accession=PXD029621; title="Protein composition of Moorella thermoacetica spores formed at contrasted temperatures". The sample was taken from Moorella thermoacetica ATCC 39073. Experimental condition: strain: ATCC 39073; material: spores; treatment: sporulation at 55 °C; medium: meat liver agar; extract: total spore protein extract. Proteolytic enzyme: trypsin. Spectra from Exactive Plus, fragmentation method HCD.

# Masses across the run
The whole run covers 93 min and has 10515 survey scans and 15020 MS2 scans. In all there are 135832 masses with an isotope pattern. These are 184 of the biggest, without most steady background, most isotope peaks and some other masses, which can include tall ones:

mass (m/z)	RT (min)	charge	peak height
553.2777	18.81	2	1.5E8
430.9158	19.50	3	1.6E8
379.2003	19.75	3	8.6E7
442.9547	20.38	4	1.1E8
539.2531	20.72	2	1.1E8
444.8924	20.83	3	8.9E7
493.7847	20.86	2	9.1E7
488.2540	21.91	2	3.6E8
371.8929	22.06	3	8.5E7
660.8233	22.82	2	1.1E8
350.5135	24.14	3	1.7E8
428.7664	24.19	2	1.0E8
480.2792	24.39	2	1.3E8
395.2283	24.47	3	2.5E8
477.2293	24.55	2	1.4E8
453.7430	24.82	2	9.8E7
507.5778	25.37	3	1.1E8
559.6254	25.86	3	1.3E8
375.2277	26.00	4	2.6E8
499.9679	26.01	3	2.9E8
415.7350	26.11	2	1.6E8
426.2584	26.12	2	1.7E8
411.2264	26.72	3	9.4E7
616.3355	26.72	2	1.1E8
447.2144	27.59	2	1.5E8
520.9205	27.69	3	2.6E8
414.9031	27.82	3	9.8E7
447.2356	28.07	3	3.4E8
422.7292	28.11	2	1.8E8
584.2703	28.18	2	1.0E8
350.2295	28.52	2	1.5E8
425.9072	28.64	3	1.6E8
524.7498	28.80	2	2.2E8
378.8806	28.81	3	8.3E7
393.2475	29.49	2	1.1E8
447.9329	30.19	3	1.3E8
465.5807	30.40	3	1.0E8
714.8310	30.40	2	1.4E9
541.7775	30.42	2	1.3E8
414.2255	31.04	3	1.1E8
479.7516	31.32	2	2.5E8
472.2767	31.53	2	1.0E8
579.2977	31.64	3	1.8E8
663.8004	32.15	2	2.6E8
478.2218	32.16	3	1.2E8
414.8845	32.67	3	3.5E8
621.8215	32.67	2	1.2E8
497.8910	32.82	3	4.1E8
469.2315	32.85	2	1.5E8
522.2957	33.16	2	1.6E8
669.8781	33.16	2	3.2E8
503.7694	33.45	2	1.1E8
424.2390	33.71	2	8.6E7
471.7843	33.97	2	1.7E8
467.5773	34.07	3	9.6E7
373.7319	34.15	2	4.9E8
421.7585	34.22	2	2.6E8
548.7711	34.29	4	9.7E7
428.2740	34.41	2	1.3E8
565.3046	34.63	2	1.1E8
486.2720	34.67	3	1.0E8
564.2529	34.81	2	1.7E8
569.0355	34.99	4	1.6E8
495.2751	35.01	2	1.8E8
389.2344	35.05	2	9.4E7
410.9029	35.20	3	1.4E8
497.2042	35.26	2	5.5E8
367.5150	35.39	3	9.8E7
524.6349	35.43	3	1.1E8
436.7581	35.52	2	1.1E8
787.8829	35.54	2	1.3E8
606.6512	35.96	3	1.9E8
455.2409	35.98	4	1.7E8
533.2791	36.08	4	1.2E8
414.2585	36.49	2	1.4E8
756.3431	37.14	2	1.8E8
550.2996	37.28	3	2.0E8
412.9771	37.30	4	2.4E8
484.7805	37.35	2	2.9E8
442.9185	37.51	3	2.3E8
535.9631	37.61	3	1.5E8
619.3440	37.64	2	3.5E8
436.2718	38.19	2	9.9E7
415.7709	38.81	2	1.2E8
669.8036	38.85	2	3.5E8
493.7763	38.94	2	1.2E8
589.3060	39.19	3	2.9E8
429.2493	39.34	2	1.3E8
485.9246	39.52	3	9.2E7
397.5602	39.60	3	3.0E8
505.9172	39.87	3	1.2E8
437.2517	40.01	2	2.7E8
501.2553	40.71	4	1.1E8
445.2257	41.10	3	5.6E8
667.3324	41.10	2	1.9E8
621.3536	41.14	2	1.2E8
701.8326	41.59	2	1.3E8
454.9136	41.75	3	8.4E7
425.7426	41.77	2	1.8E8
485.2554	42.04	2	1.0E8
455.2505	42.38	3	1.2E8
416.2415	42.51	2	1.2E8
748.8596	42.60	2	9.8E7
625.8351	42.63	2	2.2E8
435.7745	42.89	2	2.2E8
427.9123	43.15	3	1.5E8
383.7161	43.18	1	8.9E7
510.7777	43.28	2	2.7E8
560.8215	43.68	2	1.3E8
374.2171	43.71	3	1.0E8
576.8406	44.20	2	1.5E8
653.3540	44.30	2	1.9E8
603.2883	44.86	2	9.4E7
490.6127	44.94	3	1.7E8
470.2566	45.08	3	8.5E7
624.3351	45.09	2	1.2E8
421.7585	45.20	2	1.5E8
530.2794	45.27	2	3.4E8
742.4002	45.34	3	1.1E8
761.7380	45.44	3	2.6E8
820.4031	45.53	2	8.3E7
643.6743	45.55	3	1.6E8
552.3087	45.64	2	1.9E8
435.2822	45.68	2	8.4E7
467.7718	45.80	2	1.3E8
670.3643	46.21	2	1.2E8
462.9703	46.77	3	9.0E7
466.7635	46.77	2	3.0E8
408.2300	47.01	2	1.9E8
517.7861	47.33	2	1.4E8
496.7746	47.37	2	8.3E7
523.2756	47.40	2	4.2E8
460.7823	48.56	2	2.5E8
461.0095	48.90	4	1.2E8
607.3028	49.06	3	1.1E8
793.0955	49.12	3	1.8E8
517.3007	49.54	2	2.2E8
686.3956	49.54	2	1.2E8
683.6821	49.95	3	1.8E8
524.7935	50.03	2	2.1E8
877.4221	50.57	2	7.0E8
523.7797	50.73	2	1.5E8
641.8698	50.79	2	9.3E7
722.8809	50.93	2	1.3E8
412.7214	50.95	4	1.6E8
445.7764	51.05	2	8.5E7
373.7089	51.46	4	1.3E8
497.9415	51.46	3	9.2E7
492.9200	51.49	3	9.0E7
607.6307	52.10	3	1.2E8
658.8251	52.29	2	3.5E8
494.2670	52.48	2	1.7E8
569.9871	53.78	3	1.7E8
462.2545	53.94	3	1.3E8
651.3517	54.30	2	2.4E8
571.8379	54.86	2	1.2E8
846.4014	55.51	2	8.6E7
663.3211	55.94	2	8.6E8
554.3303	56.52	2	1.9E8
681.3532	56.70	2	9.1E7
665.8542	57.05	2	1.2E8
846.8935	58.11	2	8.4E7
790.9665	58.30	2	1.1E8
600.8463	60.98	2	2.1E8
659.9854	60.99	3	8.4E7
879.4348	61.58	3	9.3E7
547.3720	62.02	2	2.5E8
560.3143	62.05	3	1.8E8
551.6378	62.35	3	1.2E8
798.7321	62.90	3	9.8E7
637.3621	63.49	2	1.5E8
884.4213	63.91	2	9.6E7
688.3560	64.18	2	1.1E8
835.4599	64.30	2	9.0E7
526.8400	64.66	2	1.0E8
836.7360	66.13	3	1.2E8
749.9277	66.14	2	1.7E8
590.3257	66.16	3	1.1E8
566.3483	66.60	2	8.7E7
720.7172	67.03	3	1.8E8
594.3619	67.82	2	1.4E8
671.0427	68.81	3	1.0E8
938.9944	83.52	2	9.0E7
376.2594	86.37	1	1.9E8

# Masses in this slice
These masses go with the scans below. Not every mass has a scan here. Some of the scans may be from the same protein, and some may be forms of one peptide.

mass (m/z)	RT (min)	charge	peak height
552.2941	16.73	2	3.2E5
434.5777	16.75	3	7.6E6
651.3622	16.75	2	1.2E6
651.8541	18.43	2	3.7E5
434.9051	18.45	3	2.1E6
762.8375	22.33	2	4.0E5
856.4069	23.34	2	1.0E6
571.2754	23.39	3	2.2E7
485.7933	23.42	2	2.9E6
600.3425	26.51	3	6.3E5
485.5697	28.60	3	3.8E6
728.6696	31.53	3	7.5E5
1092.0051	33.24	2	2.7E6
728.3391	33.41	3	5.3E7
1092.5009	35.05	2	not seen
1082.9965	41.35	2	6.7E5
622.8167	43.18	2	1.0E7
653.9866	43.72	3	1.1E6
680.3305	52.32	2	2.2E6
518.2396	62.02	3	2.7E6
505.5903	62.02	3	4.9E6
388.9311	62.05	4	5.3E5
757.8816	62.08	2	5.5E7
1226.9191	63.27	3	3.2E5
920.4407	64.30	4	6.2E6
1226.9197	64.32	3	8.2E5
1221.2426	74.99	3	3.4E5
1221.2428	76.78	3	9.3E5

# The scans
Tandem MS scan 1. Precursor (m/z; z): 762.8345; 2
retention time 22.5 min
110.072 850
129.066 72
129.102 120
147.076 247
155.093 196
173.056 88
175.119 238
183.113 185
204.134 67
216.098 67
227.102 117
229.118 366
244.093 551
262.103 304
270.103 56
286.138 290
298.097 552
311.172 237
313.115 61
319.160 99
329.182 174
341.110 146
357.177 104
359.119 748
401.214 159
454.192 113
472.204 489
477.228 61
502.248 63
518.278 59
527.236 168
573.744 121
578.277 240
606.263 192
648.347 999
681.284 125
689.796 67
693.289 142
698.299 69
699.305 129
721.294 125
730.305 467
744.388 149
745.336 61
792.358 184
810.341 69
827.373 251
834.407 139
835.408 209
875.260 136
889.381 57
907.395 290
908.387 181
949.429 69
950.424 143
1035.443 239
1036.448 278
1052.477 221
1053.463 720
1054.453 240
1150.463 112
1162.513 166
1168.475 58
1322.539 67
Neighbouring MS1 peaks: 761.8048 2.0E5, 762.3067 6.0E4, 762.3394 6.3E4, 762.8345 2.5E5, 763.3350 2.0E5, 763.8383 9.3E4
Annotated peaks: Imm-H = 110.07, internal DGAD = 359.12, y10 = 1053.46, y2-H2O = 244.09, b5 = 472.20, b2 = 229.12, y2 = 262.10, b3 = 286.14, y10-H2O 13C = 1036.45, y8 = 827.37, y1 = 147.08, y10-H2O = 1035.44, internal PEGANH = 606.26, a4 = 329.18, y10++ = 527.24, y6 = 699.31, b12-H2O++ = 573.74, internal PE = 227.10, b5-H2O = 454.19, y11-H2O = 1150.46, b4 = 357.18, internal DG = 173.06, y1-H2O = 129.07, y8-NH3 = 810.34, b7 = 698.30, b14++ = 689.80, y11 = 1168.48
Possible peptides:
1. LDGADPEGANHSVDQ, high, 99%

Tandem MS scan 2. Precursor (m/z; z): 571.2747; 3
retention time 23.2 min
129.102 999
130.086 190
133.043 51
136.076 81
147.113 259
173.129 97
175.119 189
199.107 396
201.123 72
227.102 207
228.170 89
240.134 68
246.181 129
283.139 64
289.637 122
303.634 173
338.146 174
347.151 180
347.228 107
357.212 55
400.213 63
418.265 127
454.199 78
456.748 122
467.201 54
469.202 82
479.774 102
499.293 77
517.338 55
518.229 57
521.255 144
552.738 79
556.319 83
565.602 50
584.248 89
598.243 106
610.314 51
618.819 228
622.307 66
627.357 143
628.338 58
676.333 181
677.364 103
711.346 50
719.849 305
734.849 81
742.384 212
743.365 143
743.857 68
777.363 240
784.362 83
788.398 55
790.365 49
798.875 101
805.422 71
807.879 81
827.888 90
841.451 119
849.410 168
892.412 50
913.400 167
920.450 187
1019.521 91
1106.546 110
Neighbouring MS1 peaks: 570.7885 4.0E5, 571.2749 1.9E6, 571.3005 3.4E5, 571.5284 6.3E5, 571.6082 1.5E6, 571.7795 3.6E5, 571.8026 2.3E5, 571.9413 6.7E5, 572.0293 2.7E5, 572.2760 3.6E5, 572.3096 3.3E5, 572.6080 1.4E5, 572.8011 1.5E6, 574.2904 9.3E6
Annotated peaks: y1-H2O = 129.10, a2 = 199.11, y1 = 147.11, b2 = 227.10, y1-NH3 = 130.09, y8 = 920.45, b7++ = 347.15, b7-H2O++ = 338.15, b6++ = 303.63, y14++ = 743.37, y2 = 246.18, y4 = 418.27, y10 = 1106.55, y3 = 347.23, b11++ = 598.24, y6 = 677.36, y15-H2O++ = 798.88, y9 = 1019.52, y2-H2O = 228.17, b5 = 469.20, y15++ = 807.88, y14-NH3++ = 734.85, b9++ = 454.20, y4-NH3++ = 201.12, y7 = 805.42, y11++ = 622.31, b10++ = 518.23, y5 = 517.34, y7-NH3 = 788.40, Imm-C(cam) = 133.04, precursor-NH3+++ = 565.60
Possible peptides:
1. PEGANHSVDQC(+57.02)VATVK, high, 99%

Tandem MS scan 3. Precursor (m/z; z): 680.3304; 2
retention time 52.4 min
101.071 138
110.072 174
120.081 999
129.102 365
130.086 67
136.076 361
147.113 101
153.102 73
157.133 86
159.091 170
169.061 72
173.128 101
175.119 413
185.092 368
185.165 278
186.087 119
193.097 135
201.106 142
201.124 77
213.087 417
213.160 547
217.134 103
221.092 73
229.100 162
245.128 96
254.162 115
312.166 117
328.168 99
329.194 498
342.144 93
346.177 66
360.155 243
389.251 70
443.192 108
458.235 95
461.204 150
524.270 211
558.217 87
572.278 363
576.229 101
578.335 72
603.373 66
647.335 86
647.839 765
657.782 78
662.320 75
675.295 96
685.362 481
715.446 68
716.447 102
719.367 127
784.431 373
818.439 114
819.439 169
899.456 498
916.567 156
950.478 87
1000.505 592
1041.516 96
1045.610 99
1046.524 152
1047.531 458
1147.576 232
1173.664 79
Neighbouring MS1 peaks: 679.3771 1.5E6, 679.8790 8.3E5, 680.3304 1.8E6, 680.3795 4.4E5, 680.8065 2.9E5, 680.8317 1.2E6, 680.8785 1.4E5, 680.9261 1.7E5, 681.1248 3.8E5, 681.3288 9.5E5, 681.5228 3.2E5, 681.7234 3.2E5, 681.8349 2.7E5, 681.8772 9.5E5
Annotated peaks: Imm-F = 120.08, y9 = 1000.51, internal VI = 213.16, y3 = 329.19, y8 = 899.46, y6 = 685.36, b2 = 213.09, y1 = 175.12, y7 = 784.43, a2 = 185.09, y5 = 572.28, internal VI-CO = 185.17, b3 = 360.16, y10 = 1147.58, b4 = 461.20, y3-NH3 = 312.17, b4-H2O = 443.19, internal PF-CO = 217.13, b5 = 576.23, internal PFT-H2O = 328.17, internal PF = 245.13, b6 = 675.30, y4 = 458.24, b3-H2O = 342.14, b5-H2O = 558.22, internal PFT = 346.18
Possible peptides:
1. DPFTDVINEPGR, high, 99%

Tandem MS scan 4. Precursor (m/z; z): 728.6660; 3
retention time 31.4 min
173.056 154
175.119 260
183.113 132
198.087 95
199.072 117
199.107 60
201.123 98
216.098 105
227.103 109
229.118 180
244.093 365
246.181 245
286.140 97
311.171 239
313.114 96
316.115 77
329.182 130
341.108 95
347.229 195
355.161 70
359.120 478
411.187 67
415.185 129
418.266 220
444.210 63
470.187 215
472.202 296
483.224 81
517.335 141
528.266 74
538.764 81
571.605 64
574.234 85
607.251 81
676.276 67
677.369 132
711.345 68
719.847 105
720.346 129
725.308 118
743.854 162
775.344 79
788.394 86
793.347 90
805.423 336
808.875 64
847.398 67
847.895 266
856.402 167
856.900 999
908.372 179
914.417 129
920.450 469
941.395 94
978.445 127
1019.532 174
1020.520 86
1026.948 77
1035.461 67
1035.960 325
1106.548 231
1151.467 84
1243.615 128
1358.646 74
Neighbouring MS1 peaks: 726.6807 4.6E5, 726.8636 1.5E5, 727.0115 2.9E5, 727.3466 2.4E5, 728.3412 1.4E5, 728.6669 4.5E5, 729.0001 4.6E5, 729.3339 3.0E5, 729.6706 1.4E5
Compared with scan 2, the neutral mass is about 472.17 Da heavier. Recurring here: scan 2's y3, y4, y5, y6, y7, y8, y9 and y10. Moved by the same mass: scan 2's b5 to 941.40 (b10 here).
Annotated peaks: y16++ = 856.90, internal DGAD = 359.12, y8 = 920.45, internal DQ = 244.09, y7 = 805.42, y20++ = 1035.96, b5 = 472.20, y16-H2O++ = 847.90, y2 = 246.18, y10 = 1106.55, y4 = 418.27, internal PEGAN(+0.98) = 470.19, y3 = 347.23, b2 = 229.12, y9 = 1019.53, y14++ = 743.85, internal DG = 173.06, y5 = 517.34, y6 = 677.37, y17++ = 914.42, y11 = 1243.62, y19++ = 978.45, internal PE = 227.10, internal DQ-CO = 216.10, a2 = 201.12, b3 = 286.14, b10 = 941.40, y7-NH3 = 788.39, b12-H2O++ = 574.23, internal PEGAN(+0.98)H = 607.25, y20-H2O++ = 1026.95, y12 = 1358.65, internal PEGA = 355.16, a5 = 444.21, internal PE-CO = 199.11
Possible peptides:
1. LDGADPEGAN(+0.98)HSVDQC(+57.02)VATVK, high, 98%

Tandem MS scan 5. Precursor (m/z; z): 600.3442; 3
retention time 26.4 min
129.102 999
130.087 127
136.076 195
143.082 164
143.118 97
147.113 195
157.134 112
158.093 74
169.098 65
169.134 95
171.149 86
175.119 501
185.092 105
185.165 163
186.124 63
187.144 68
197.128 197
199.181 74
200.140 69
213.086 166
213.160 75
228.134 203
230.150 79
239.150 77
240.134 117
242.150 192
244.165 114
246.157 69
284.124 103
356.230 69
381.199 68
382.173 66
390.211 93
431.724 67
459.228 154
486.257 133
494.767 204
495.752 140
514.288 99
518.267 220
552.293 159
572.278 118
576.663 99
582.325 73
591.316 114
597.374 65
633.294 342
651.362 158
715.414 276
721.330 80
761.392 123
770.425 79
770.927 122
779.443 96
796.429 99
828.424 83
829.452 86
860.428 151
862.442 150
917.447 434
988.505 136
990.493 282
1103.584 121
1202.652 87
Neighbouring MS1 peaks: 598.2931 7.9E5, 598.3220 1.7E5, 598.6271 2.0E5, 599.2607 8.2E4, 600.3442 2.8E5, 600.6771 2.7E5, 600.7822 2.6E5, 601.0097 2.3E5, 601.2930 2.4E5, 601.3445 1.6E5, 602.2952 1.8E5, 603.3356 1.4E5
Annotated peaks: y1 = 175.12, y6 = 633.29, y10 = 990.49, y14++ = 715.41, y5 = 518.27, b3 = 242.15, b2 = 143.08, y11++ = 552.29, y13++ = 651.36, y8 = 862.44, y10++ = 495.75, y7 = 761.39, y15-NH3++ = 770.93, y11 = 1103.58, y17+++ = 576.66, y15++ = 779.44, y4 = 390.21, y12 = 1202.65, y15-H2O++ = 770.43, y1-NH3 = 158.09, internal VQK = 356.23, y7++ = 381.20, y8++ = 431.72, b6 = 597.37
Possible peptides:
1. AAVQKVVLGATKDQGGTR, high, 99%

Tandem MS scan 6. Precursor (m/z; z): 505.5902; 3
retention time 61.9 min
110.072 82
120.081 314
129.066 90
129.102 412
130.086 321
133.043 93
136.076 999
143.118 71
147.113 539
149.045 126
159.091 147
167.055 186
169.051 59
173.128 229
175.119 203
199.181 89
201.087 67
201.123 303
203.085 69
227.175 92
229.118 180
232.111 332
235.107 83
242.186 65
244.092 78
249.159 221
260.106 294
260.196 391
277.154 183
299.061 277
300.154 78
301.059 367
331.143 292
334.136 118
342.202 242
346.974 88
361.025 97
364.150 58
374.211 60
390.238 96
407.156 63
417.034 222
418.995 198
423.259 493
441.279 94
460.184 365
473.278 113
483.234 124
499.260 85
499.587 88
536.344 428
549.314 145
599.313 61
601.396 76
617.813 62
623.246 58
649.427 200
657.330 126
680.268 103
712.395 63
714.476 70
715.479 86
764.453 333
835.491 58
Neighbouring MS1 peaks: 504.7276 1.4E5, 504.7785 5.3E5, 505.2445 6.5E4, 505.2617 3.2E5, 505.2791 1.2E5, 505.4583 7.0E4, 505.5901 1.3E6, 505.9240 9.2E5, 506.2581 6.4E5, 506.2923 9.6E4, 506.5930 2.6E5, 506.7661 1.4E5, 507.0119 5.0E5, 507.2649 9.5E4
Annotated peaks: Imm-Y = 136.08, y1 = 147.11, y3 = 423.26, y4 = 536.34, y1-H2O = 129.10, y2 = 260.20, b4 = 460.18, y6 = 764.45, a2 = 232.11, y1-NH3 = 130.09, internal DL-CO = 201.12, b2 = 260.11, b3 = 331.14, internal DLI = 342.20, internal IY-CO = 249.16, y5 = 649.43, internal IY = 277.15, internal DL = 229.12, b6 = 680.27, internal LIY = 390.24, a1 = 133.04, internal LI = 227.18, internal GA = 129.07, internal LI-CO = 199.18, precursor-H2O+++ = 499.59, internal VAE = 300.15, internal GAD = 244.09, internal AE = 201.09, y2-H2O = 242.19, internal YGAD = 407.16, y7 = 835.49, b5 = 623.25, internal AEY = 364.15
Possible peptides:
1. C(+57.02)VAEYGADLIYLK, high, 99%

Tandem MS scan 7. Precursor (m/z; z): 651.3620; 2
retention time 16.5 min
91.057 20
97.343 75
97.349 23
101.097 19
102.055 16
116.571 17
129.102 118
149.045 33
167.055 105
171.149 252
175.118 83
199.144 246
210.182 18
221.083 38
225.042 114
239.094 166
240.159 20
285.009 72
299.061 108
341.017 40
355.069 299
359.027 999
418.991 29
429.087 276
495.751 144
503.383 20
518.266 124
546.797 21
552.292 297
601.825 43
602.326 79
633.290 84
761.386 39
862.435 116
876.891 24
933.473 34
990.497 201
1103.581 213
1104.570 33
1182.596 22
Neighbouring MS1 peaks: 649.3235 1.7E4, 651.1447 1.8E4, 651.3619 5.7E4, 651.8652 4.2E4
Compared with scan 5, this peptide measures about 497.30 Da lighter. Shared peaks include that scan's y5, y6, y7, y8, y10, y10++, y11 and y11++.
Annotated peaks: y11++ = 552.29, a2 = 171.15, b2 = 199.14, y11 = 1103.58, y10 = 990.50, y10++ = 495.75, y5 = 518.27, y8 = 862.44, y6 = 633.29, y1 = 175.12, y12++ = 601.83, y7 = 761.39, y9 = 933.47
Possible peptides:
1. VVLGATKDQGGTR, high, 99%

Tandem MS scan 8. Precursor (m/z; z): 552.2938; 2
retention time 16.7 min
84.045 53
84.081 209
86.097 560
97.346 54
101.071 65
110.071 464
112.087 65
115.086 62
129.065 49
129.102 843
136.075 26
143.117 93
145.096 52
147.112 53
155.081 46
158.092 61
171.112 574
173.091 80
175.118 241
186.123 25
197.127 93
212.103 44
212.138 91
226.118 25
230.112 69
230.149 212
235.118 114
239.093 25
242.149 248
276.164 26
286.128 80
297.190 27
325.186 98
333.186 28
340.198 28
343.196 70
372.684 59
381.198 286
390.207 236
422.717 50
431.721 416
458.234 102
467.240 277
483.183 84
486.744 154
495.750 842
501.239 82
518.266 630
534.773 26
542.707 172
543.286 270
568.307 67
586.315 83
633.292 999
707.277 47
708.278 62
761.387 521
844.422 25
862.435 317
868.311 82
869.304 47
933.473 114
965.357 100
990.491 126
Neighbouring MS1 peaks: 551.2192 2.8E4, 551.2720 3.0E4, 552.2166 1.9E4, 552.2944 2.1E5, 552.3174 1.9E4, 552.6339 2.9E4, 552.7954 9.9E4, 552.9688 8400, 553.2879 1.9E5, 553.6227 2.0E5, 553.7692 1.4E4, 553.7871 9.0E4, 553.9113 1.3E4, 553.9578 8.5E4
Compared with scan 7, the neutral mass is about 198.14 Da lighter. The two peak together, so the shorter may have broken off the longer in the ion source. Shared peaks include scan 7's y1, y5, y6, y7, y8, y9, y10 and y10++.
Annotated peaks: y6 = 633.29, y10++ = 495.75, y5 = 518.27, b2 = 171.11, Imm-L/I = 86.10, y7 = 761.39, y8++ = 431.72, y8 = 862.44, y7++ = 381.20, y9++ = 467.24, precursor-H2O++ = 543.29, b3 = 242.15, y1 = 175.12, y4 = 390.21, internal TK = 230.15, Imm-K-NH3 = 84.08, y10-H2O++ = 486.74, y10 = 990.49, y9 = 933.47, y9-H2O++ = 458.23, b4-H2O = 325.19, a2 = 143.12, internal TK-H2O = 212.14, b6 = 586.32, y5-NH3 = 501.24, internal AT = 173.09, b4 = 343.20, internal GAT = 230.11, b6-H2O = 568.31, Imm-Q = 101.07, Imm-R-NH3 = 112.09, y1-NH3 = 158.09, y7-NH3++ = 372.68, Imm-Q-NH3 = 84.05, internal AT-CO = 145.10, y8-H2O++ = 422.72, internal GA = 129.07, internal AT-H2O = 155.08, internal GAT-H2O = 212.10, y3 = 333.19, y2 = 276.16, y8-H2O = 844.42
Possible peptides:
1. LGATKDQGGTR, high, 99%

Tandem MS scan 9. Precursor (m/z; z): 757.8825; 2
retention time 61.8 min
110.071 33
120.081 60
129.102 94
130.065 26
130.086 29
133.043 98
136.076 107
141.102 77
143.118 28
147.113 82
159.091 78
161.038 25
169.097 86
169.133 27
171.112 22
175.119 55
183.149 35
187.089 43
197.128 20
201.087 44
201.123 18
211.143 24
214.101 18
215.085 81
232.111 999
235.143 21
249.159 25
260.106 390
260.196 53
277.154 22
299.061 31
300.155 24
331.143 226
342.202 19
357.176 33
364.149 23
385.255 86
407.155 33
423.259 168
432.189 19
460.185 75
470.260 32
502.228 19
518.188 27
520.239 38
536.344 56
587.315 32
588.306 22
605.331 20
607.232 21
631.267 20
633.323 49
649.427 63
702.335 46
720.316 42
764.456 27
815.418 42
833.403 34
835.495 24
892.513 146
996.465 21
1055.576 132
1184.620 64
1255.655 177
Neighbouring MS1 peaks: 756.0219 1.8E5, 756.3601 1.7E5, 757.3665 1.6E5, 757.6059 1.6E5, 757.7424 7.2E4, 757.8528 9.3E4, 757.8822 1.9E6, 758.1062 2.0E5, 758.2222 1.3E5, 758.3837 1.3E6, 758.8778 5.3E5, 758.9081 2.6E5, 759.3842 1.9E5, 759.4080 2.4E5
Same neutral mass as scan 6, at another charge and at about the same time. The peaks in common include that scan's b4, y1, y2, y3, y4, y5, y6 and y7.
Annotated peaks: a2 = 232.11, b2 = 260.11, b3 = 331.14, y11 = 1255.66, y3 = 423.26, y8 = 892.51, y9 = 1055.58, Imm-Y = 136.08, a1 = 133.04, y1-H2O = 129.10, y1 = 147.11, b4 = 460.19, y10 = 1184.62, y5 = 649.43, y4 = 536.34, y2 = 260.20, internal AE = 201.09, internal YGAD = 407.16, internal GADL = 357.18, y1-NH3 = 130.09, internal VA-CO = 143.12, y6 = 764.46, internal IY-CO = 249.16, internal VAE = 300.16, y7 = 835.50, internal AEY = 364.15, internal VA = 171.11, internal IY = 277.15, internal DLI = 342.20, a4 = 432.19
Possible peptides:
1. C(+57.02)VAEYGADLIYLK, high, 99%

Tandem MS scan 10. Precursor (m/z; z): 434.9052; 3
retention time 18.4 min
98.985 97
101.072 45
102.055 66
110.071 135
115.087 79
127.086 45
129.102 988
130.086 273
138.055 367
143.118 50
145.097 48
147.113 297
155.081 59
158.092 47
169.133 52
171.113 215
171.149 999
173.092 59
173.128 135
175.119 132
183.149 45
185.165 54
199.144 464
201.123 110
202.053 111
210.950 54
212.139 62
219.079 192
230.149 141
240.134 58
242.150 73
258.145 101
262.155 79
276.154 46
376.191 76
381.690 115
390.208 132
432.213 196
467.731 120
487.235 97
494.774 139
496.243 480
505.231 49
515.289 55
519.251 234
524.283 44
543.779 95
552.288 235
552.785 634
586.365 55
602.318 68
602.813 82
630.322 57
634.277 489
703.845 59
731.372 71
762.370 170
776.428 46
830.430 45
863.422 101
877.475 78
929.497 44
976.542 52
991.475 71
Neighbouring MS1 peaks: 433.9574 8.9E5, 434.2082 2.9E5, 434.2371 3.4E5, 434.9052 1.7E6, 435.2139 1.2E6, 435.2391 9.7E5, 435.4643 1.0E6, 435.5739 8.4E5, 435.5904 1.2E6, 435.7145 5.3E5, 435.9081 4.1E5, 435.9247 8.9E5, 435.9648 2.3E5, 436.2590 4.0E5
Against scan 7, the neutral mass is about 0.98 Da heavier. The peaks in common include scan 7's b2 and y1. Moved by the same mass: that scan's y5 to 519.25, y6 to 634.28, y7 to 762.37, y8 to 863.42, y10 to 991.48.
Annotated peaks: a2 = 171.15, y11++ = 552.79, y6 = 634.28, y10++ = 496.24, b2 = 199.14, y5 = 519.25, internal LG = 171.11, y8++ = 432.21, y7 = 762.37, internal TK = 230.15, y1 = 175.12, y4 = 390.21, y9++ = 467.73, y7++ = 381.69, y8 = 863.42, y10-H2O++ = 487.24, y11-H2O++ = 543.78, internal LGA = 242.15, y10 = 991.48, y12++ = 602.32, internal TK-H2O = 212.14, internal AT = 173.09, internal AT-H2O = 155.08, internal LG-CO = 143.12, internal AT-CO = 145.10, y1-NH3 = 158.09
Possible peptides:
1. VVLGATKDQ(+0.98)GGTR, high, 99%

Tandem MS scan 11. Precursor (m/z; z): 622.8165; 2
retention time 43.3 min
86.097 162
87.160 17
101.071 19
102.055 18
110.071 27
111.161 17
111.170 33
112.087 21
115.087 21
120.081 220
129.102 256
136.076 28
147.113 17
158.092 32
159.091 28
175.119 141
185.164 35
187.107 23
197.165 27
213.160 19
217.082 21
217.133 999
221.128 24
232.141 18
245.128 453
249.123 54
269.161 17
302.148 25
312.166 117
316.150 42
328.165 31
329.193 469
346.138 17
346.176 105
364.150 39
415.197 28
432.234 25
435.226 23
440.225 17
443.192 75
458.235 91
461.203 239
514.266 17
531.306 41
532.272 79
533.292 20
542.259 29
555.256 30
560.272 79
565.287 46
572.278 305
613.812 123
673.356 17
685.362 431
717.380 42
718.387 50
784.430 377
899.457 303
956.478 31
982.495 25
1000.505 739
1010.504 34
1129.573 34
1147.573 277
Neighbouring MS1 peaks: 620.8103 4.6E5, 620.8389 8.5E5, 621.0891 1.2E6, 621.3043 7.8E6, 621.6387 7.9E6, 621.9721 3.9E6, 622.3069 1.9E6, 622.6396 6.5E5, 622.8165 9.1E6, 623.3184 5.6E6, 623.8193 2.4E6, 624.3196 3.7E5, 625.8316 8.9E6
Relative to scan 3, the neutral mass is about 115.03 Da lighter. Recurring here: that scan's y3, y4, y5, y6, y7, y8, y9 and y10. Shifted by that mass: scan 3's b3 to 245.13 (b2 here), b4 to 346.18 (b3 here), b5 to 461.20 (b4 here), b6 to 560.27 (b5 here).
Annotated peaks: a2 = 217.13, y9 = 1000.51, y3 = 329.19, b2 = 245.13, y6 = 685.36, y7 = 784.43, y5 = 572.28, y8 = 899.46, y10 = 1147.57, b4 = 461.20, Imm-F = 120.08, Imm-L/I = 86.10, y1 = 175.12, precursor-H2O++ = 613.81, y3-NH3 = 312.17, b3 = 346.18, y4 = 458.24, a5 = 532.27, b5 = 560.27, b4-H2O = 443.19, internal FT = 249.12, y10-H2O++ = 565.29, internal TDV = 316.15, internal FTD = 364.15, internal VI-CO = 185.16, y10-H2O = 1129.57, y1-NH3 = 158.09, b3-H2O = 328.17, y5-NH3 = 555.26, b5-H2O = 542.26, y9-H2O = 982.50, internal FT-CO = 221.13, internal TD = 217.08, Imm-R-NH3 = 112.09, internal VI = 213.16, y2 = 232.14, Imm-E = 102.06, internal FTD-H2O = 346.14, y4-H2O = 440.23, b6 = 673.36
Possible peptides:
1. PFTDVINEPGR, high, 99%

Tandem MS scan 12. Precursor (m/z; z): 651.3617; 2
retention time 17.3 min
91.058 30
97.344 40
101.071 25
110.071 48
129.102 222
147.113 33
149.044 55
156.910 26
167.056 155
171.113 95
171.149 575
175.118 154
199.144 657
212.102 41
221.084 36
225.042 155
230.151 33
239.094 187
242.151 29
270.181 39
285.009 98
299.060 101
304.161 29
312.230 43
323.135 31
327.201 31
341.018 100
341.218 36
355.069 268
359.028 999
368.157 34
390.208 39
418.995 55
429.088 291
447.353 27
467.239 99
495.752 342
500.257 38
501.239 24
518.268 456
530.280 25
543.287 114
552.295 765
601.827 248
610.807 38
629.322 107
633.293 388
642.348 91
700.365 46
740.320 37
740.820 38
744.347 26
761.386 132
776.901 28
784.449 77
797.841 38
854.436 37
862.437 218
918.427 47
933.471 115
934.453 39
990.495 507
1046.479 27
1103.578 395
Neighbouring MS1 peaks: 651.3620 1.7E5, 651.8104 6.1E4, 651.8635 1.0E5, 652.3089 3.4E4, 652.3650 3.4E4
The same precursor as scan 7. The peaks in common include scan 7's y7, y8, y9, y10, y10++, y11, y11++ and y12++.
Annotated peaks: y11++ = 552.30, b2 = 199.14, a2 = 171.15, y10 = 990.50, y5 = 518.27, y11 = 1103.58, y6 = 633.29, y10++ = 495.75, y12++ = 601.83, y8 = 862.44, y1 = 175.12, y7 = 761.39, y9 = 933.47, y11-H2O++ = 543.29, y9++ = 467.24, internal LG = 171.11, b8 = 784.45, b3 = 312.23, internal VLG = 270.18, y4 = 390.21, y5-H2O = 500.26, internal VLGA = 341.22, internal TK = 230.15, internal LGA = 242.15, Imm-Q = 101.07, y5-NH3 = 501.24
Possible peptides:
1. VVLGATKDQGGTR, high, 99%

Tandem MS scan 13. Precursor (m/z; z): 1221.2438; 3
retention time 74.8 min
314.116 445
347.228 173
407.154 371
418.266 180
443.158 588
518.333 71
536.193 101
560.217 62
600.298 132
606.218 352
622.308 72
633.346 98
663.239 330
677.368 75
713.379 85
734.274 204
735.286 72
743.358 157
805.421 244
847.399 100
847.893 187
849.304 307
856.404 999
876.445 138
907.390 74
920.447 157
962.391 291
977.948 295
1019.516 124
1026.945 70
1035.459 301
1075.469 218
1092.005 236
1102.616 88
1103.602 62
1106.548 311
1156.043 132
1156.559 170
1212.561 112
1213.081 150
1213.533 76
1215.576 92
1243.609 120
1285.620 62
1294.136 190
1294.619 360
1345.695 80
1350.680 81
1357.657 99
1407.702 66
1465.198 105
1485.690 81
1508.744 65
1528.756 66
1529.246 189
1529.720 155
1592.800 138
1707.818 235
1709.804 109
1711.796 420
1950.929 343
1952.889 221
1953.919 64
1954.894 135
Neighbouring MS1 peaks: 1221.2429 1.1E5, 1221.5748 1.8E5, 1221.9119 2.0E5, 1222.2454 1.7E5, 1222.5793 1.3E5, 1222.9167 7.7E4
Relative to scan 2, the neutral mass is about 1949.91 Da heavier. The peaks in common include scan 2's y4, y6, y7, y8, y9, y10, y11++ and y14++.
Annotated peaks: y16++ = 856.40, b4 = 443.16, b3 = 314.12, y16 = 1711.80, internal YGAD = 407.15, b5 = 606.22, b18 = 1950.93, b6 = 663.24, y10 = 1106.55, b8 = 849.30, y20++ = 1035.46, y19++ = 977.95, b9 = 962.39, y7 = 805.42, y21++ = 1092.01, b15 = 1707.82, b10 = 1075.47, b7 = 734.27, y24++ = 1294.14, y29++ 13C = 1529.25, y16-NH3++ = 847.89, y4 = 418.27, y3 = 347.23, y14++ = 743.36, y8 = 920.45, b14 = 1592.80, y19 = 1954.89, y22++ = 1156.04, y9 = 1019.52, y11 = 1243.61, y16-H2O++ = 847.40, y12 = 1357.66, precursor-NH3+++ = 1215.58, y25++ = 1350.68, y14 = 1485.69, y6 = 677.37, y11++ = 622.31, internal IYLK = 518.33, y20-NH3++ = 1026.95, y29++ = 1528.76, y24-NH3++ = 1285.62
Possible peptides:
1. C(+39.99)VAEYGADLIYLKLDGADPEGANHSVDQC(+57.02)VATVK, medium, 70%

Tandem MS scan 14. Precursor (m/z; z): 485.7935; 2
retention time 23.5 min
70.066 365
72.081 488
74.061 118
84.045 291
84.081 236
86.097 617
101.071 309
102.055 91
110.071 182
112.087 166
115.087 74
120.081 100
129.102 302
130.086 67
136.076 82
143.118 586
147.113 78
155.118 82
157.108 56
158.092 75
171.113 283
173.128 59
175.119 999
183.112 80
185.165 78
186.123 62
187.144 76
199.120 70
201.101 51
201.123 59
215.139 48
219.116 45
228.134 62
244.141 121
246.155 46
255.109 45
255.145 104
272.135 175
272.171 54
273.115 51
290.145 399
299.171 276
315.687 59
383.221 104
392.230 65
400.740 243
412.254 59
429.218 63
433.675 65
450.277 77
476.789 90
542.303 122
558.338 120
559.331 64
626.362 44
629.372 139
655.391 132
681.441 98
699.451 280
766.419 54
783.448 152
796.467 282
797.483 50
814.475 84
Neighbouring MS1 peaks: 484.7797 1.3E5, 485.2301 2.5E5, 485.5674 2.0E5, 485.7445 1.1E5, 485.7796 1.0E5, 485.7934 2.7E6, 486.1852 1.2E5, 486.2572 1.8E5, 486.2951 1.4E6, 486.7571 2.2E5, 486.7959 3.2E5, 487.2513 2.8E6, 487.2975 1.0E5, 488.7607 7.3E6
Annotated peaks: y1 = 175.12, Imm-L/I = 86.10, a2 = 143.12, Imm-V = 72.08, y2 = 290.15, Imm-Q = 101.07, Imm-Q-NH3 = 84.05, b2 = 171.11, b7 = 796.47, b3 = 299.17, y6++ = 400.74, y2-H2O = 272.14, Imm-R-NH3 = 112.09, y6-NH3 = 783.45, y5-NH3 = 655.39, y4-NH3 = 542.30, b6 = 681.44, precursor-H2O++ = 476.79, y7++ = 450.28, y1-NH3 = 158.09, y6-NH3++ = 392.23, y4 = 559.33, y3-NH3 = 429.22, internal VQ = 228.13, b4 = 412.25, y1-H2O = 157.11
Possible peptides:
1. AVQILRDR, high, 99%

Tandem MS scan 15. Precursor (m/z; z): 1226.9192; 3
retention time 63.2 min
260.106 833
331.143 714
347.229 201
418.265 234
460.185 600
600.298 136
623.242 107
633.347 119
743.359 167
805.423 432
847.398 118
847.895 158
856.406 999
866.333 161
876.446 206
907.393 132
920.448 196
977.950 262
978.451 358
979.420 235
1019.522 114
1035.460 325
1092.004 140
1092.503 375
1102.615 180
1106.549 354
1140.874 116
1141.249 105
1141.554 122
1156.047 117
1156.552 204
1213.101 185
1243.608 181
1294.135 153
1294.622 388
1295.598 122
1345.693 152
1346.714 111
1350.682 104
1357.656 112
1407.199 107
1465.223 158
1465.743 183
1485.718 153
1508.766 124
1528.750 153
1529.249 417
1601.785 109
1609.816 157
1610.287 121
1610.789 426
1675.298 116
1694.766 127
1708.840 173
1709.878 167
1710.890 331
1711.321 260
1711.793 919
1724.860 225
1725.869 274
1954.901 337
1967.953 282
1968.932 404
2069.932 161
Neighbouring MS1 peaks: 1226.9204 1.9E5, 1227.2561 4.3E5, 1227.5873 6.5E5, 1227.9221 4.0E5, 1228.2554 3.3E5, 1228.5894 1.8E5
Compared with scan 2, the neutral mass is about 1966.93 Da heavier. Shared peaks include that scan's y3, y4, y7, y8, y9, y10 and y14++.
Annotated peaks: y16++ = 856.41, y16 = 1711.79, b2 = 260.11, b3 = 331.14, b4 = 460.19, y7 = 805.42, y30++ 13C = 1610.79, y29++ 13C = 1529.25, b10 = 1092.50, y19++ 13C = 978.45, y10 = 1106.55, y19 = 1954.90, y20++ = 1035.46, b18 = 1967.95, b15 13C = 1725.87, y19++ = 977.95, b9 = 979.42, y4 = 418.27, b15 = 1724.86, y22++ 13C = 1156.55, y3 = 347.23, y8 = 920.45, y11 = 1243.61, y14++ = 743.36, y20 = 2069.93, b8 = 866.33, y16-NH3++ = 847.90, b14 = 1609.82, y24++ = 1294.14, y29++ = 1528.75, y14 = 1485.72, y21++ = 1092.00, y16-NH3 = 1694.77, y30++ = 1610.29, y16-H2O++ = 847.40, y22++ = 1156.05, y9 = 1019.52, y12 = 1357.66, y30-NH3++ = 1601.79, b5 = 623.24, y26++ = 1407.20, y25++ = 1350.68
Possible peptides:
1. C(+57.02)VAEYGADLIYLKLDGADPEGANHSVDQC(+57.02)VATVK, high, 99%

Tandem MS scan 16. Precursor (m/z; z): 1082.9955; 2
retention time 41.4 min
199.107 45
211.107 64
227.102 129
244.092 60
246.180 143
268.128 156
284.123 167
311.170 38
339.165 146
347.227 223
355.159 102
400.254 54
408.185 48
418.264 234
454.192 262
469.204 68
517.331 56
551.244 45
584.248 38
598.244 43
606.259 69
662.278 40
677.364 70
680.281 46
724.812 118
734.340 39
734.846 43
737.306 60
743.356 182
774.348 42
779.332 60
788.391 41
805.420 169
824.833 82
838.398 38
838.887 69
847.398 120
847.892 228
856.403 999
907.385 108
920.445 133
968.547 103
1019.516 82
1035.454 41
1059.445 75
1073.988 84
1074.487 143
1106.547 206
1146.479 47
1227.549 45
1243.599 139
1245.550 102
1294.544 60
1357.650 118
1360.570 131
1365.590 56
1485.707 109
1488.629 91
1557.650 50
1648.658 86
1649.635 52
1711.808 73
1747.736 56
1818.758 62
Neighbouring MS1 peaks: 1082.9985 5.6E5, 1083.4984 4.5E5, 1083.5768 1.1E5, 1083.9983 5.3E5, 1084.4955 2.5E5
Compared with scan 4, the neutral mass is about 19.00 Da lighter. Recurring here: scan 4's y4, y5, y6, y7, y8, y9, y10 and y11.
Annotated peaks: y16++ = 856.40, b5 = 454.19, y4 = 418.26, y16-NH3++ = 847.89, y3 = 347.23, y10 = 1106.55, y14++ = 743.36, y7 = 805.42, internal ADP = 284.12, b3 = 268.13, b4 = 339.17, precursor-NH3++ = 1074.49, y2 = 246.18, y11 = 1243.60, y8 = 920.45, b14 = 1360.57, internal PE = 227.10, y16-H2O++ = 847.40, y12 = 1357.65, y14 = 1485.71, b13 = 1245.55, internal PEGA = 355.16, b15 = 1488.63, b16 = 1648.66, precursor-H2O++ = 1073.99, b16++ = 824.83, y9 = 1019.52, b11 = 1059.45, y16 = 1711.81, y6 = 677.36, internal PEGANH = 606.26, internal PEGAN = 469.20, b2 = 211.11, b18 = 1818.76, internal DQ = 244.09, b8 = 737.31, b17 = 1747.74, y5 = 517.33, y4-H2O = 400.25, b12 = 1146.48, b7 = 680.28, internal PE-CO = 199.11, b6 = 551.24, y14-NH3++ = 734.85, y7-NH3 = 788.39, b7-H2O = 662.28, a4 = 311.17
Possible peptides:
1. LD(-18.01)GADPEGANHSVDQC(+57.02)VATVK, medium, 80%

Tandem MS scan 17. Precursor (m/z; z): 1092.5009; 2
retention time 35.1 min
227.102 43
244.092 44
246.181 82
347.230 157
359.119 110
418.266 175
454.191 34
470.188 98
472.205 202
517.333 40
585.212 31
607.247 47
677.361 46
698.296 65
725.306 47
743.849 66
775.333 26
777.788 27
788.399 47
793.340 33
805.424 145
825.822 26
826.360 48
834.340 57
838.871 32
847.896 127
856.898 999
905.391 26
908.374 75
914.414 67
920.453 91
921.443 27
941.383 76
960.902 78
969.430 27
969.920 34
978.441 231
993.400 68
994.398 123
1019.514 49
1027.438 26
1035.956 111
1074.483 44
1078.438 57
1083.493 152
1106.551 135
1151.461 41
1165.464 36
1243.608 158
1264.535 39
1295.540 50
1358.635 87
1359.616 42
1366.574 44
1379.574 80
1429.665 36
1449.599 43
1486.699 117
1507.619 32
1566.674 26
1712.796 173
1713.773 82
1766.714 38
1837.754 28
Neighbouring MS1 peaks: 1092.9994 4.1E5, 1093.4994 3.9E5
The same neutral mass as scan 4, in a different charge state, but 4 min later. Shared peaks include that scan's y10, y11, y12, y14++, y16++, y17++, y19++ and y20++.
Annotated peaks: y16++ = 856.90, y19++ = 978.44, b5 = 472.21, y4 = 418.27, y16 = 1712.80, y11 = 1243.61, y3 = 347.23, precursor-H2O++ = 1083.49, y7 = 805.42, y10 = 1106.55, y16-H2O++ = 847.90, y14 = 1486.70, y20++ = 1035.96, internal DGAD = 359.12, internal PEGAN(+0.98) = 470.19, y8 = 920.45, y12 = 1358.64, y2 = 246.18, b14 = 1379.57, b19-H2O++ = 960.90, b10 = 941.38, y17++ = 914.41, y14++ = 743.85, b7 = 698.30, b16++ = 834.34, b11 = 1078.44, y9 = 1019.51, b9 = 826.36, internal PEGAN(+0.98)H = 607.25, y7-NH3 = 788.40, y6 = 677.36, internal DQ = 244.09, internal PE = 227.10, y5 = 517.33, b13 = 1264.54, b17 = 1766.71, y13 = 1429.67, b12 = 1165.46, b5-H2O = 454.19, b19++ = 969.92, b15 = 1507.62, b18 = 1837.75, y19-H2O++ = 969.43, y20-NH3++ = 1027.44, b16-NH3++ = 825.82, y17-H2O++ = 905.39
Possible peptides:
1. LDGADPEGAN(+0.98)HSVDQC(+57.02)VATVK, high, 99%

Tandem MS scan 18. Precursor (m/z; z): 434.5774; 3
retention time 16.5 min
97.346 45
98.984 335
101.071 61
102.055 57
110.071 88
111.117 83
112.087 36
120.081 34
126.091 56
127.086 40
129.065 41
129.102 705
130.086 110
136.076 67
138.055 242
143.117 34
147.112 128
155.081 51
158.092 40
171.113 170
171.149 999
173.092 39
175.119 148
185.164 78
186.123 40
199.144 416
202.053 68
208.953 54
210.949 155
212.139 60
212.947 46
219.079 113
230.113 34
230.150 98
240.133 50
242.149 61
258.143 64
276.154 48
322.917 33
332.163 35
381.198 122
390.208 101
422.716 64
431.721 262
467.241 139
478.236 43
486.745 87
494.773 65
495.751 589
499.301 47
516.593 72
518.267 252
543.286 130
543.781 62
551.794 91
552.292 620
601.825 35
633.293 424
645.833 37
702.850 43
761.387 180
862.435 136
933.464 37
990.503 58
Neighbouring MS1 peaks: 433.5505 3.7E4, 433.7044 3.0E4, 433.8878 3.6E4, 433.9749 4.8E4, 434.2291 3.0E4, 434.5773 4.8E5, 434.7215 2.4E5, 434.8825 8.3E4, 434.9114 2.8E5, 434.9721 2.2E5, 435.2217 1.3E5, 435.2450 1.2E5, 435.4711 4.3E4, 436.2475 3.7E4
Same neutral mass as scan 7, at another charge and at about the same time. The peaks in common include that scan's y6, y7, y8, y9, y10, y10++, y11++ and y12++.
Annotated peaks: a2 = 171.15, y11++ = 552.29, y10++ = 495.75, y6 = 633.29, b2 = 199.14, y8++ = 431.72, y5 = 518.27, y7 = 761.39, internal LG = 171.11, y1 = 175.12, y9++ = 467.24, y8 = 862.44, y11-H2O++ = 543.29, y7++ = 381.20, y4 = 390.21, internal TK = 230.15, y10-H2O++ = 486.75, y8-H2O++ = 422.72, y11-NH3++ = 543.78, Imm-Q = 101.07, internal LGA = 242.15, internal TK-H2O = 212.14, y10 = 990.50, internal AT-H2O = 155.08, internal GA = 129.07, y1-NH3 = 158.09, internal AT = 173.09, y9 = 933.46, Imm-R-NH3 = 112.09, y12++ = 601.83, internal GAT = 230.11, internal LG-CO = 143.12
Possible peptides:
1. VVLGATKDQGGTR, high, 99%

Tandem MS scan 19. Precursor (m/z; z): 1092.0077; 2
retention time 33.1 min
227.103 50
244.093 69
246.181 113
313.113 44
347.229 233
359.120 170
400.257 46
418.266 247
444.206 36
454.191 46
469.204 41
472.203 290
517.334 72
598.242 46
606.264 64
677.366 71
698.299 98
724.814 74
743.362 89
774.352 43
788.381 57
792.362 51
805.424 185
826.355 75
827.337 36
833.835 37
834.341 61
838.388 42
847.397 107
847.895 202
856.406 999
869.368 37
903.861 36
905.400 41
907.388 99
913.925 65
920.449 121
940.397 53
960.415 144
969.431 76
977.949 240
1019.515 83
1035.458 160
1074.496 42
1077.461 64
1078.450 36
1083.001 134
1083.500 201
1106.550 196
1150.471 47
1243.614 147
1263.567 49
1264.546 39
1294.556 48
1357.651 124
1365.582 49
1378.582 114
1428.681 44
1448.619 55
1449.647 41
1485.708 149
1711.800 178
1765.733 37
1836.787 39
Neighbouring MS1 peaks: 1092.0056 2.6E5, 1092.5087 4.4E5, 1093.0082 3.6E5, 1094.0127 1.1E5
Relative to scan 4, this peptide measures about 0.98 Da lighter. Shared peaks include scan 4's y4, y5, y6, y7, y8, y9, y10 and y11. Moved by the same mass, divided by the ion's charge: that scan's y12 to 1357.65, y14++ to 743.36, y16++ to 856.41, y17++ to 913.93, y19++ to 977.95.
Annotated peaks: y16++ = 856.41, b5 = 472.20, y4 = 418.27, y19++ = 977.95, y3 = 347.23, y16-NH3++ = 847.90, precursor-NH3++ = 1083.50, y10 = 1106.55, y7 = 805.42, y16 = 1711.80, internal DGAD = 359.12, y20++ = 1035.46, y14 = 1485.71, y11 = 1243.61, b19-H2O++ = 960.42, precursor-H2O++ = 1083.00, y12 = 1357.65, y8 = 920.45, b14 = 1378.58, y2 = 246.18, y16-H2O++ = 847.40, b7 = 698.30, y14++ = 743.36, y9 = 1019.52, b19++ = 969.43, b9 = 826.36, y5 = 517.33, y6 = 677.37, internal DQ = 244.09, y17++ = 913.93, internal PEGANH = 606.26, b11 = 1077.46, b16++ 13C = 834.34, b10 = 940.40, internal PE = 227.10, b13 = 1263.57, y4-H2O = 400.26, b5-H2O = 454.19, y13 = 1428.68, y17-NH3++ = 905.40, internal PEGAN = 469.20, b18 = 1836.79, b16++ = 833.84, b17 = 1765.73, a5 = 444.21
Possible peptides:
1. LDGADPEGANHSVDQC(+57.02)VATVK, high, 99%

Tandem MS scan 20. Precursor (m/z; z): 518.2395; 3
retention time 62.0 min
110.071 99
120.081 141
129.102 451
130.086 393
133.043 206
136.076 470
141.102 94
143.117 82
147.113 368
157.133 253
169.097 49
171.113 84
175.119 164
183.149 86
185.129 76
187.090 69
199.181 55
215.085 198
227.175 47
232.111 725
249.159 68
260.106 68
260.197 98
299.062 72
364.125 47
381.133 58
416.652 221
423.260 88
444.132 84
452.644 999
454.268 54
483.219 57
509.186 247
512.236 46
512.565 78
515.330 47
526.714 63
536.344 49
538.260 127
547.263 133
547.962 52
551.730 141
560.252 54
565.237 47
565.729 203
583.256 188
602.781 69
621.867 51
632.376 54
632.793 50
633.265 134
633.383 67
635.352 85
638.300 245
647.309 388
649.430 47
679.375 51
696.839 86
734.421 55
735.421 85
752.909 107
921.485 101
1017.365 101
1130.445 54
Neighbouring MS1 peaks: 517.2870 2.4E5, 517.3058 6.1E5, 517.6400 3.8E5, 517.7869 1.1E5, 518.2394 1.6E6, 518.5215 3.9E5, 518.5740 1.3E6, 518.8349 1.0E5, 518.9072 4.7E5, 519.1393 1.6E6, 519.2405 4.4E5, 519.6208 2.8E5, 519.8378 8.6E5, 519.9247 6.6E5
Compared with scan 9, this peptide measures about 37.95 Da heavier. The peaks in common include scan 9's b2, y1, y2, y3, y4 and y5.
Annotated peaks: a2 = 232.11, Imm-Y = 136.08, y1-H2O = 129.10, y1-NH3 = 130.09, y11++ = 647.31, y1 = 147.11, y11-H2O++ = 638.30, a1 = 133.04, y9++ = 547.26, y9-H2O++ = 538.26, b9 = 1017.37, y2 = 260.20, y3 = 423.26, y12++ = 696.84, internal VA = 171.11, internal VA-CO = 143.12, precursor-NH3+++ = 512.57, y10-H2O++ = 602.78, b2 = 260.11, internal LI-CO = 199.18, b10 = 1130.45, y4 = 536.34, y5 = 649.43, internal LI = 227.18, precursor-H2O+++ = 512.24
Possible peptides:
1. C(+57.02)VAEYGADLIYLK plus a calcium ion in place of two protons (+37.947 Da), site not determined, fairly high, 90%

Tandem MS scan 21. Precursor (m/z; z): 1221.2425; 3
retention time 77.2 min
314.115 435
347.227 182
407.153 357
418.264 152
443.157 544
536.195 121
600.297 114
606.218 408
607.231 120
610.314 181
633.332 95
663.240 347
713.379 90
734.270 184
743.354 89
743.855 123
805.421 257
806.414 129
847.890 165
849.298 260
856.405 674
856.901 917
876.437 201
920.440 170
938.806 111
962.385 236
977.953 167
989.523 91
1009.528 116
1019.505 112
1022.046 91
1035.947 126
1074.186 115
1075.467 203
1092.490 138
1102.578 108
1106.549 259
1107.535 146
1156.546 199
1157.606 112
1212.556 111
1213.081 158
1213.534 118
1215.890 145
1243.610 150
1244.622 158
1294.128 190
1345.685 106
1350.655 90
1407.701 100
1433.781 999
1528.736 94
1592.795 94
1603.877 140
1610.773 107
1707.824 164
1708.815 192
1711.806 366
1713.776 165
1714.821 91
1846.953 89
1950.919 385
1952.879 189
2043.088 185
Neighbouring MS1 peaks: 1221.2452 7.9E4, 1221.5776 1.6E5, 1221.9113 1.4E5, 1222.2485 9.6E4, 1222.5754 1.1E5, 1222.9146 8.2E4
Compared with scan 15, this peptide measures about 17.03 Da lighter. Shared peaks include that scan's y11, y14++, y16, y16++, y19++, y24++, y25++ and y29++. Shifted by that mass: scan 15's b3 to 314.12, b4 to 443.16, b5 to 606.22, b8 to 849.30, b9 to 962.39.
Annotated peaks: y16++ 13C = 856.90, y16++ = 856.41, b4 = 443.16, b3 = 314.12, b5 = 606.22, b18 = 1950.92, y16 = 1711.81, internal YGAD = 407.15, b6 = 663.24, b8 = 849.30, y10 = 1106.55, y7 = 805.42, b9 = 962.39, b10 = 1075.47, b15 13C = 1708.82, y24++ = 1294.13, b7 = 734.27, y3 = 347.23, y8 = 920.44, y19++ = 977.95, y16-NH3++ = 847.89, b15 = 1707.82, y11 13C = 1244.62, y4 = 418.26, y11 = 1243.61, y14++ 13C = 743.86, y9 = 1019.51, b14 = 1592.80, y29++ = 1528.74, y25++ = 1350.66, y14++ = 743.35
Possible peptides:
1. C(+39.99)VAEYGADLIYLKLDGADPEGANHSVDQC(+57.02)VATVK, medium, 70%

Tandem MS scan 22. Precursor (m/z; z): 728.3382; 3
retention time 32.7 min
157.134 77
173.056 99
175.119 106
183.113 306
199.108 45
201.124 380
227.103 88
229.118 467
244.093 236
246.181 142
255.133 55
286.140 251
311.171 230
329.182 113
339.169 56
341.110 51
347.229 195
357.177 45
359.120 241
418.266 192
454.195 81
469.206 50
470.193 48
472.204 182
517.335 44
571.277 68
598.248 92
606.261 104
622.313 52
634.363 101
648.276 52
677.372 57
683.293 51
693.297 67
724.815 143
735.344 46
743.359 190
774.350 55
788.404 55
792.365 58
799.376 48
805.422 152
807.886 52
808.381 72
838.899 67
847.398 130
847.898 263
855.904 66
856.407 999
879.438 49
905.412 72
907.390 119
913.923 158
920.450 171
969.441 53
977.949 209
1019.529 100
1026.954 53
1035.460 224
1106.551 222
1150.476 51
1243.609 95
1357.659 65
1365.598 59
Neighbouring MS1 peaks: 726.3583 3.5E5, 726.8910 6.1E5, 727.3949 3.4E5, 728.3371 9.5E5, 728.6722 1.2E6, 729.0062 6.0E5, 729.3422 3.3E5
The same neutral mass as scan 19, in a different charge state and at about the same time. The peaks in common include that scan's y10, y11, y12, y14++, y16++, y17++, y19++ and y20++.
Annotated peaks: y16++ = 856.41, b2 = 229.12, a2 = 201.12, y16-NH3++ = 847.90, b3 = 286.14, internal DGAD = 359.12, internal DQ = 244.09, y20++ = 1035.46, y10 = 1106.55, y19++ = 977.95, y3 = 347.23, y4 = 418.27, y14++ = 743.36, b5 = 472.20, y8 = 920.45, y17++ = 913.92, y7 = 805.42, y2 = 246.18, y16-H2O++ = 847.40, a4 = 329.18, internal PEGANH = 606.26, y9 = 1019.53, internal DG = 173.06, y11 = 1243.61, internal PE = 227.10, b5-H2O = 454.20, y15++ 13C = 808.38, y17-NH3++ = 905.41, y12 = 1357.66, b4-H2O = 339.17, y7-NH3 = 788.40, y20-NH3++ = 1026.95, y19-NH3++ = 969.44, y11++ = 622.31, y15++ = 807.89, internal PEGAN = 469.21, internal PE-CO = 199.11, b4 = 357.18, y5 = 517.34
Possible peptides:
1. LDGADPEGANHSVDQC(+57.02)VATVK, high, 99%

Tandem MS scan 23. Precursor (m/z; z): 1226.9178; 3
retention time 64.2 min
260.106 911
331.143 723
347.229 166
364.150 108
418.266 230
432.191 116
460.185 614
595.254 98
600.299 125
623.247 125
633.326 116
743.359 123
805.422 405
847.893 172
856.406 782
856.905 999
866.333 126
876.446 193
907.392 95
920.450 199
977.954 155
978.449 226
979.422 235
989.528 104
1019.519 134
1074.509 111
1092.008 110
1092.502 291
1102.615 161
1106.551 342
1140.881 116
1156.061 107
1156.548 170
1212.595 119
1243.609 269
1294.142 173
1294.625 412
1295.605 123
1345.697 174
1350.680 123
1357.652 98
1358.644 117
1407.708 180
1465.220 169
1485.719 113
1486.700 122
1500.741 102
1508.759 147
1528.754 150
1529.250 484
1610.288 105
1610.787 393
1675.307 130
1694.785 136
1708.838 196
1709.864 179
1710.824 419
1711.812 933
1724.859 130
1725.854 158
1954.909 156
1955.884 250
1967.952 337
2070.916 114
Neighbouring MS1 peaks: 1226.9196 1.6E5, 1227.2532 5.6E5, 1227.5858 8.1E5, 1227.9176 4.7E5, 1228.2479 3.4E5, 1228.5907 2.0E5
The same precursor as scan 15. Recurring here: scan 15's y16++, y19, y19++, y21++, y22++, y25++, y29++ and y30++.
Annotated peaks: y16++ 13C = 856.91, y16 = 1711.81, b2 = 260.11, y16++ = 856.41, b3 = 331.14, b4 = 460.19, y29++ 13C = 1529.25, y7 = 805.42, y10 = 1106.55, b18 = 1967.95, b10 = 1092.50, y11 = 1243.61, b9 = 979.42, y4 = 418.27, y19++ 13C = 978.45, y8 = 920.45, y16-NH3++ = 847.89, y3 = 347.23, b15 13C = 1725.85, y19 = 1954.91, y19++ = 977.95, y29++ = 1528.75, y16-NH3 = 1694.79, y9 = 1019.52, b15 = 1724.86, b8 = 866.33, b5 = 623.25, y14++ = 743.36, y25++ = 1350.68, y23++ = 1212.60, y12 13C = 1358.64, a4 = 432.19, y14 = 1485.72, y21++ = 1092.01, internal AEY = 364.15, y22++ = 1156.06, y30++ = 1610.29, a5 = 595.25, y12 = 1357.65
Possible peptides:
1. C(+57.02)VAEYGADLIYLKLDGADPEGANHSVDQC(+57.02)VATVK, high, 99%

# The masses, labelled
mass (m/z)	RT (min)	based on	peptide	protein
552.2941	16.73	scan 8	LGATKDQGGTR	acsD
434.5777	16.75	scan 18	VVLGATKDQGGTR	acsD
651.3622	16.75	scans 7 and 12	VVLGATKDQGGTR	acsD
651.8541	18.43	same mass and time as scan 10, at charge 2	VVLGATKDQ(+0.98)GGTR	acsD
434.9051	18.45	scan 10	VVLGATKDQ(+0.98)GGTR	acsD
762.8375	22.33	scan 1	LDGADPEGANHSVDQ	acsD
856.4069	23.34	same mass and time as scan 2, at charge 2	PEGANHSVDQC(+57.02)VATVK	acsD
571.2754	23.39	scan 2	PEGANHSVDQC(+57.02)VATVK	acsD
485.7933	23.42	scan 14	AVQILRDR	acsD
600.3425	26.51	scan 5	AAVQKVVLGATKDQGGTR	acsD
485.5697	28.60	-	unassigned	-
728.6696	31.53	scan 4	LDGADPEGAN(+0.98)HSVDQC(+57.02)VATVK	acsD
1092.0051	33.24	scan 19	LDGADPEGANHSVDQC(+57.02)VATVK	acsD
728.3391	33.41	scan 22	LDGADPEGANHSVDQC(+57.02)VATVK	acsD
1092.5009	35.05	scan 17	LDGADPEGAN(+0.98)HSVDQC(+57.02)VATVK	acsD
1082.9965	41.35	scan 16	LD(-18.01)GADPEGANHSVDQC(+57.02)VATVK (uncertain)	acsD, if the peptide is right
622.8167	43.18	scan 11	PFTDVINEPGR	acsD
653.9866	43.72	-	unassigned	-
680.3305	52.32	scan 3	DPFTDVINEPGR	acsD
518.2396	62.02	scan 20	C(+57.02)VAEYGADLIYLK with a calcium ion in place of two protons (+37.947 Da) (unlocalised)	acsD
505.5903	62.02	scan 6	C(+57.02)VAEYGADLIYLK	acsD
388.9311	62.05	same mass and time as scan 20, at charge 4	C(+57.02)VAEYGADLIYLK plus a calcium ion in place of two protons (+37.947 Da), site not determined	acsD
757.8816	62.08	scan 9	C(+57.02)VAEYGADLIYLK	acsD
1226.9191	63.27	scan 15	C(+57.02)VAEYGADLIYLKLDGADPEGANHSVDQC(+57.02)VATVK	acsD
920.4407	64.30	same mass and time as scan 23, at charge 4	C(+57.02)VAEYGADLIYLKLDGADPEGANHSVDQC(+57.02)VATVK	acsD
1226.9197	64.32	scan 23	C(+57.02)VAEYGADLIYLKLDGADPEGANHSVDQC(+57.02)VATVK	acsD
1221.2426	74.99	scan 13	C(+39.99)VAEYGADLIYLKLDGADPEGANHSVDQC(+57.02)VATVK (uncertain)	acsD, if the peptide is right
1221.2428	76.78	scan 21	C(+39.99)VAEYGADLIYLKLDGADPEGANHSVDQC(+57.02)VATVK (uncertain)	acsD, if the peptide is right

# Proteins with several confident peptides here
- Scans 1, 2, 3, 4, 5, 6, 7, 8, 9, 10, 11, 12, 14, 15, 17, 18, 19, 20, 22 and 23: 11 peptides of Corrinoid/iron-sulfur protein small subunit (acsD, Q07341). These scans cover residues 2-9, 12-29, 73-84 and 89-122 of its 323 residues. Scans 13, 16 and 21 may belong here too.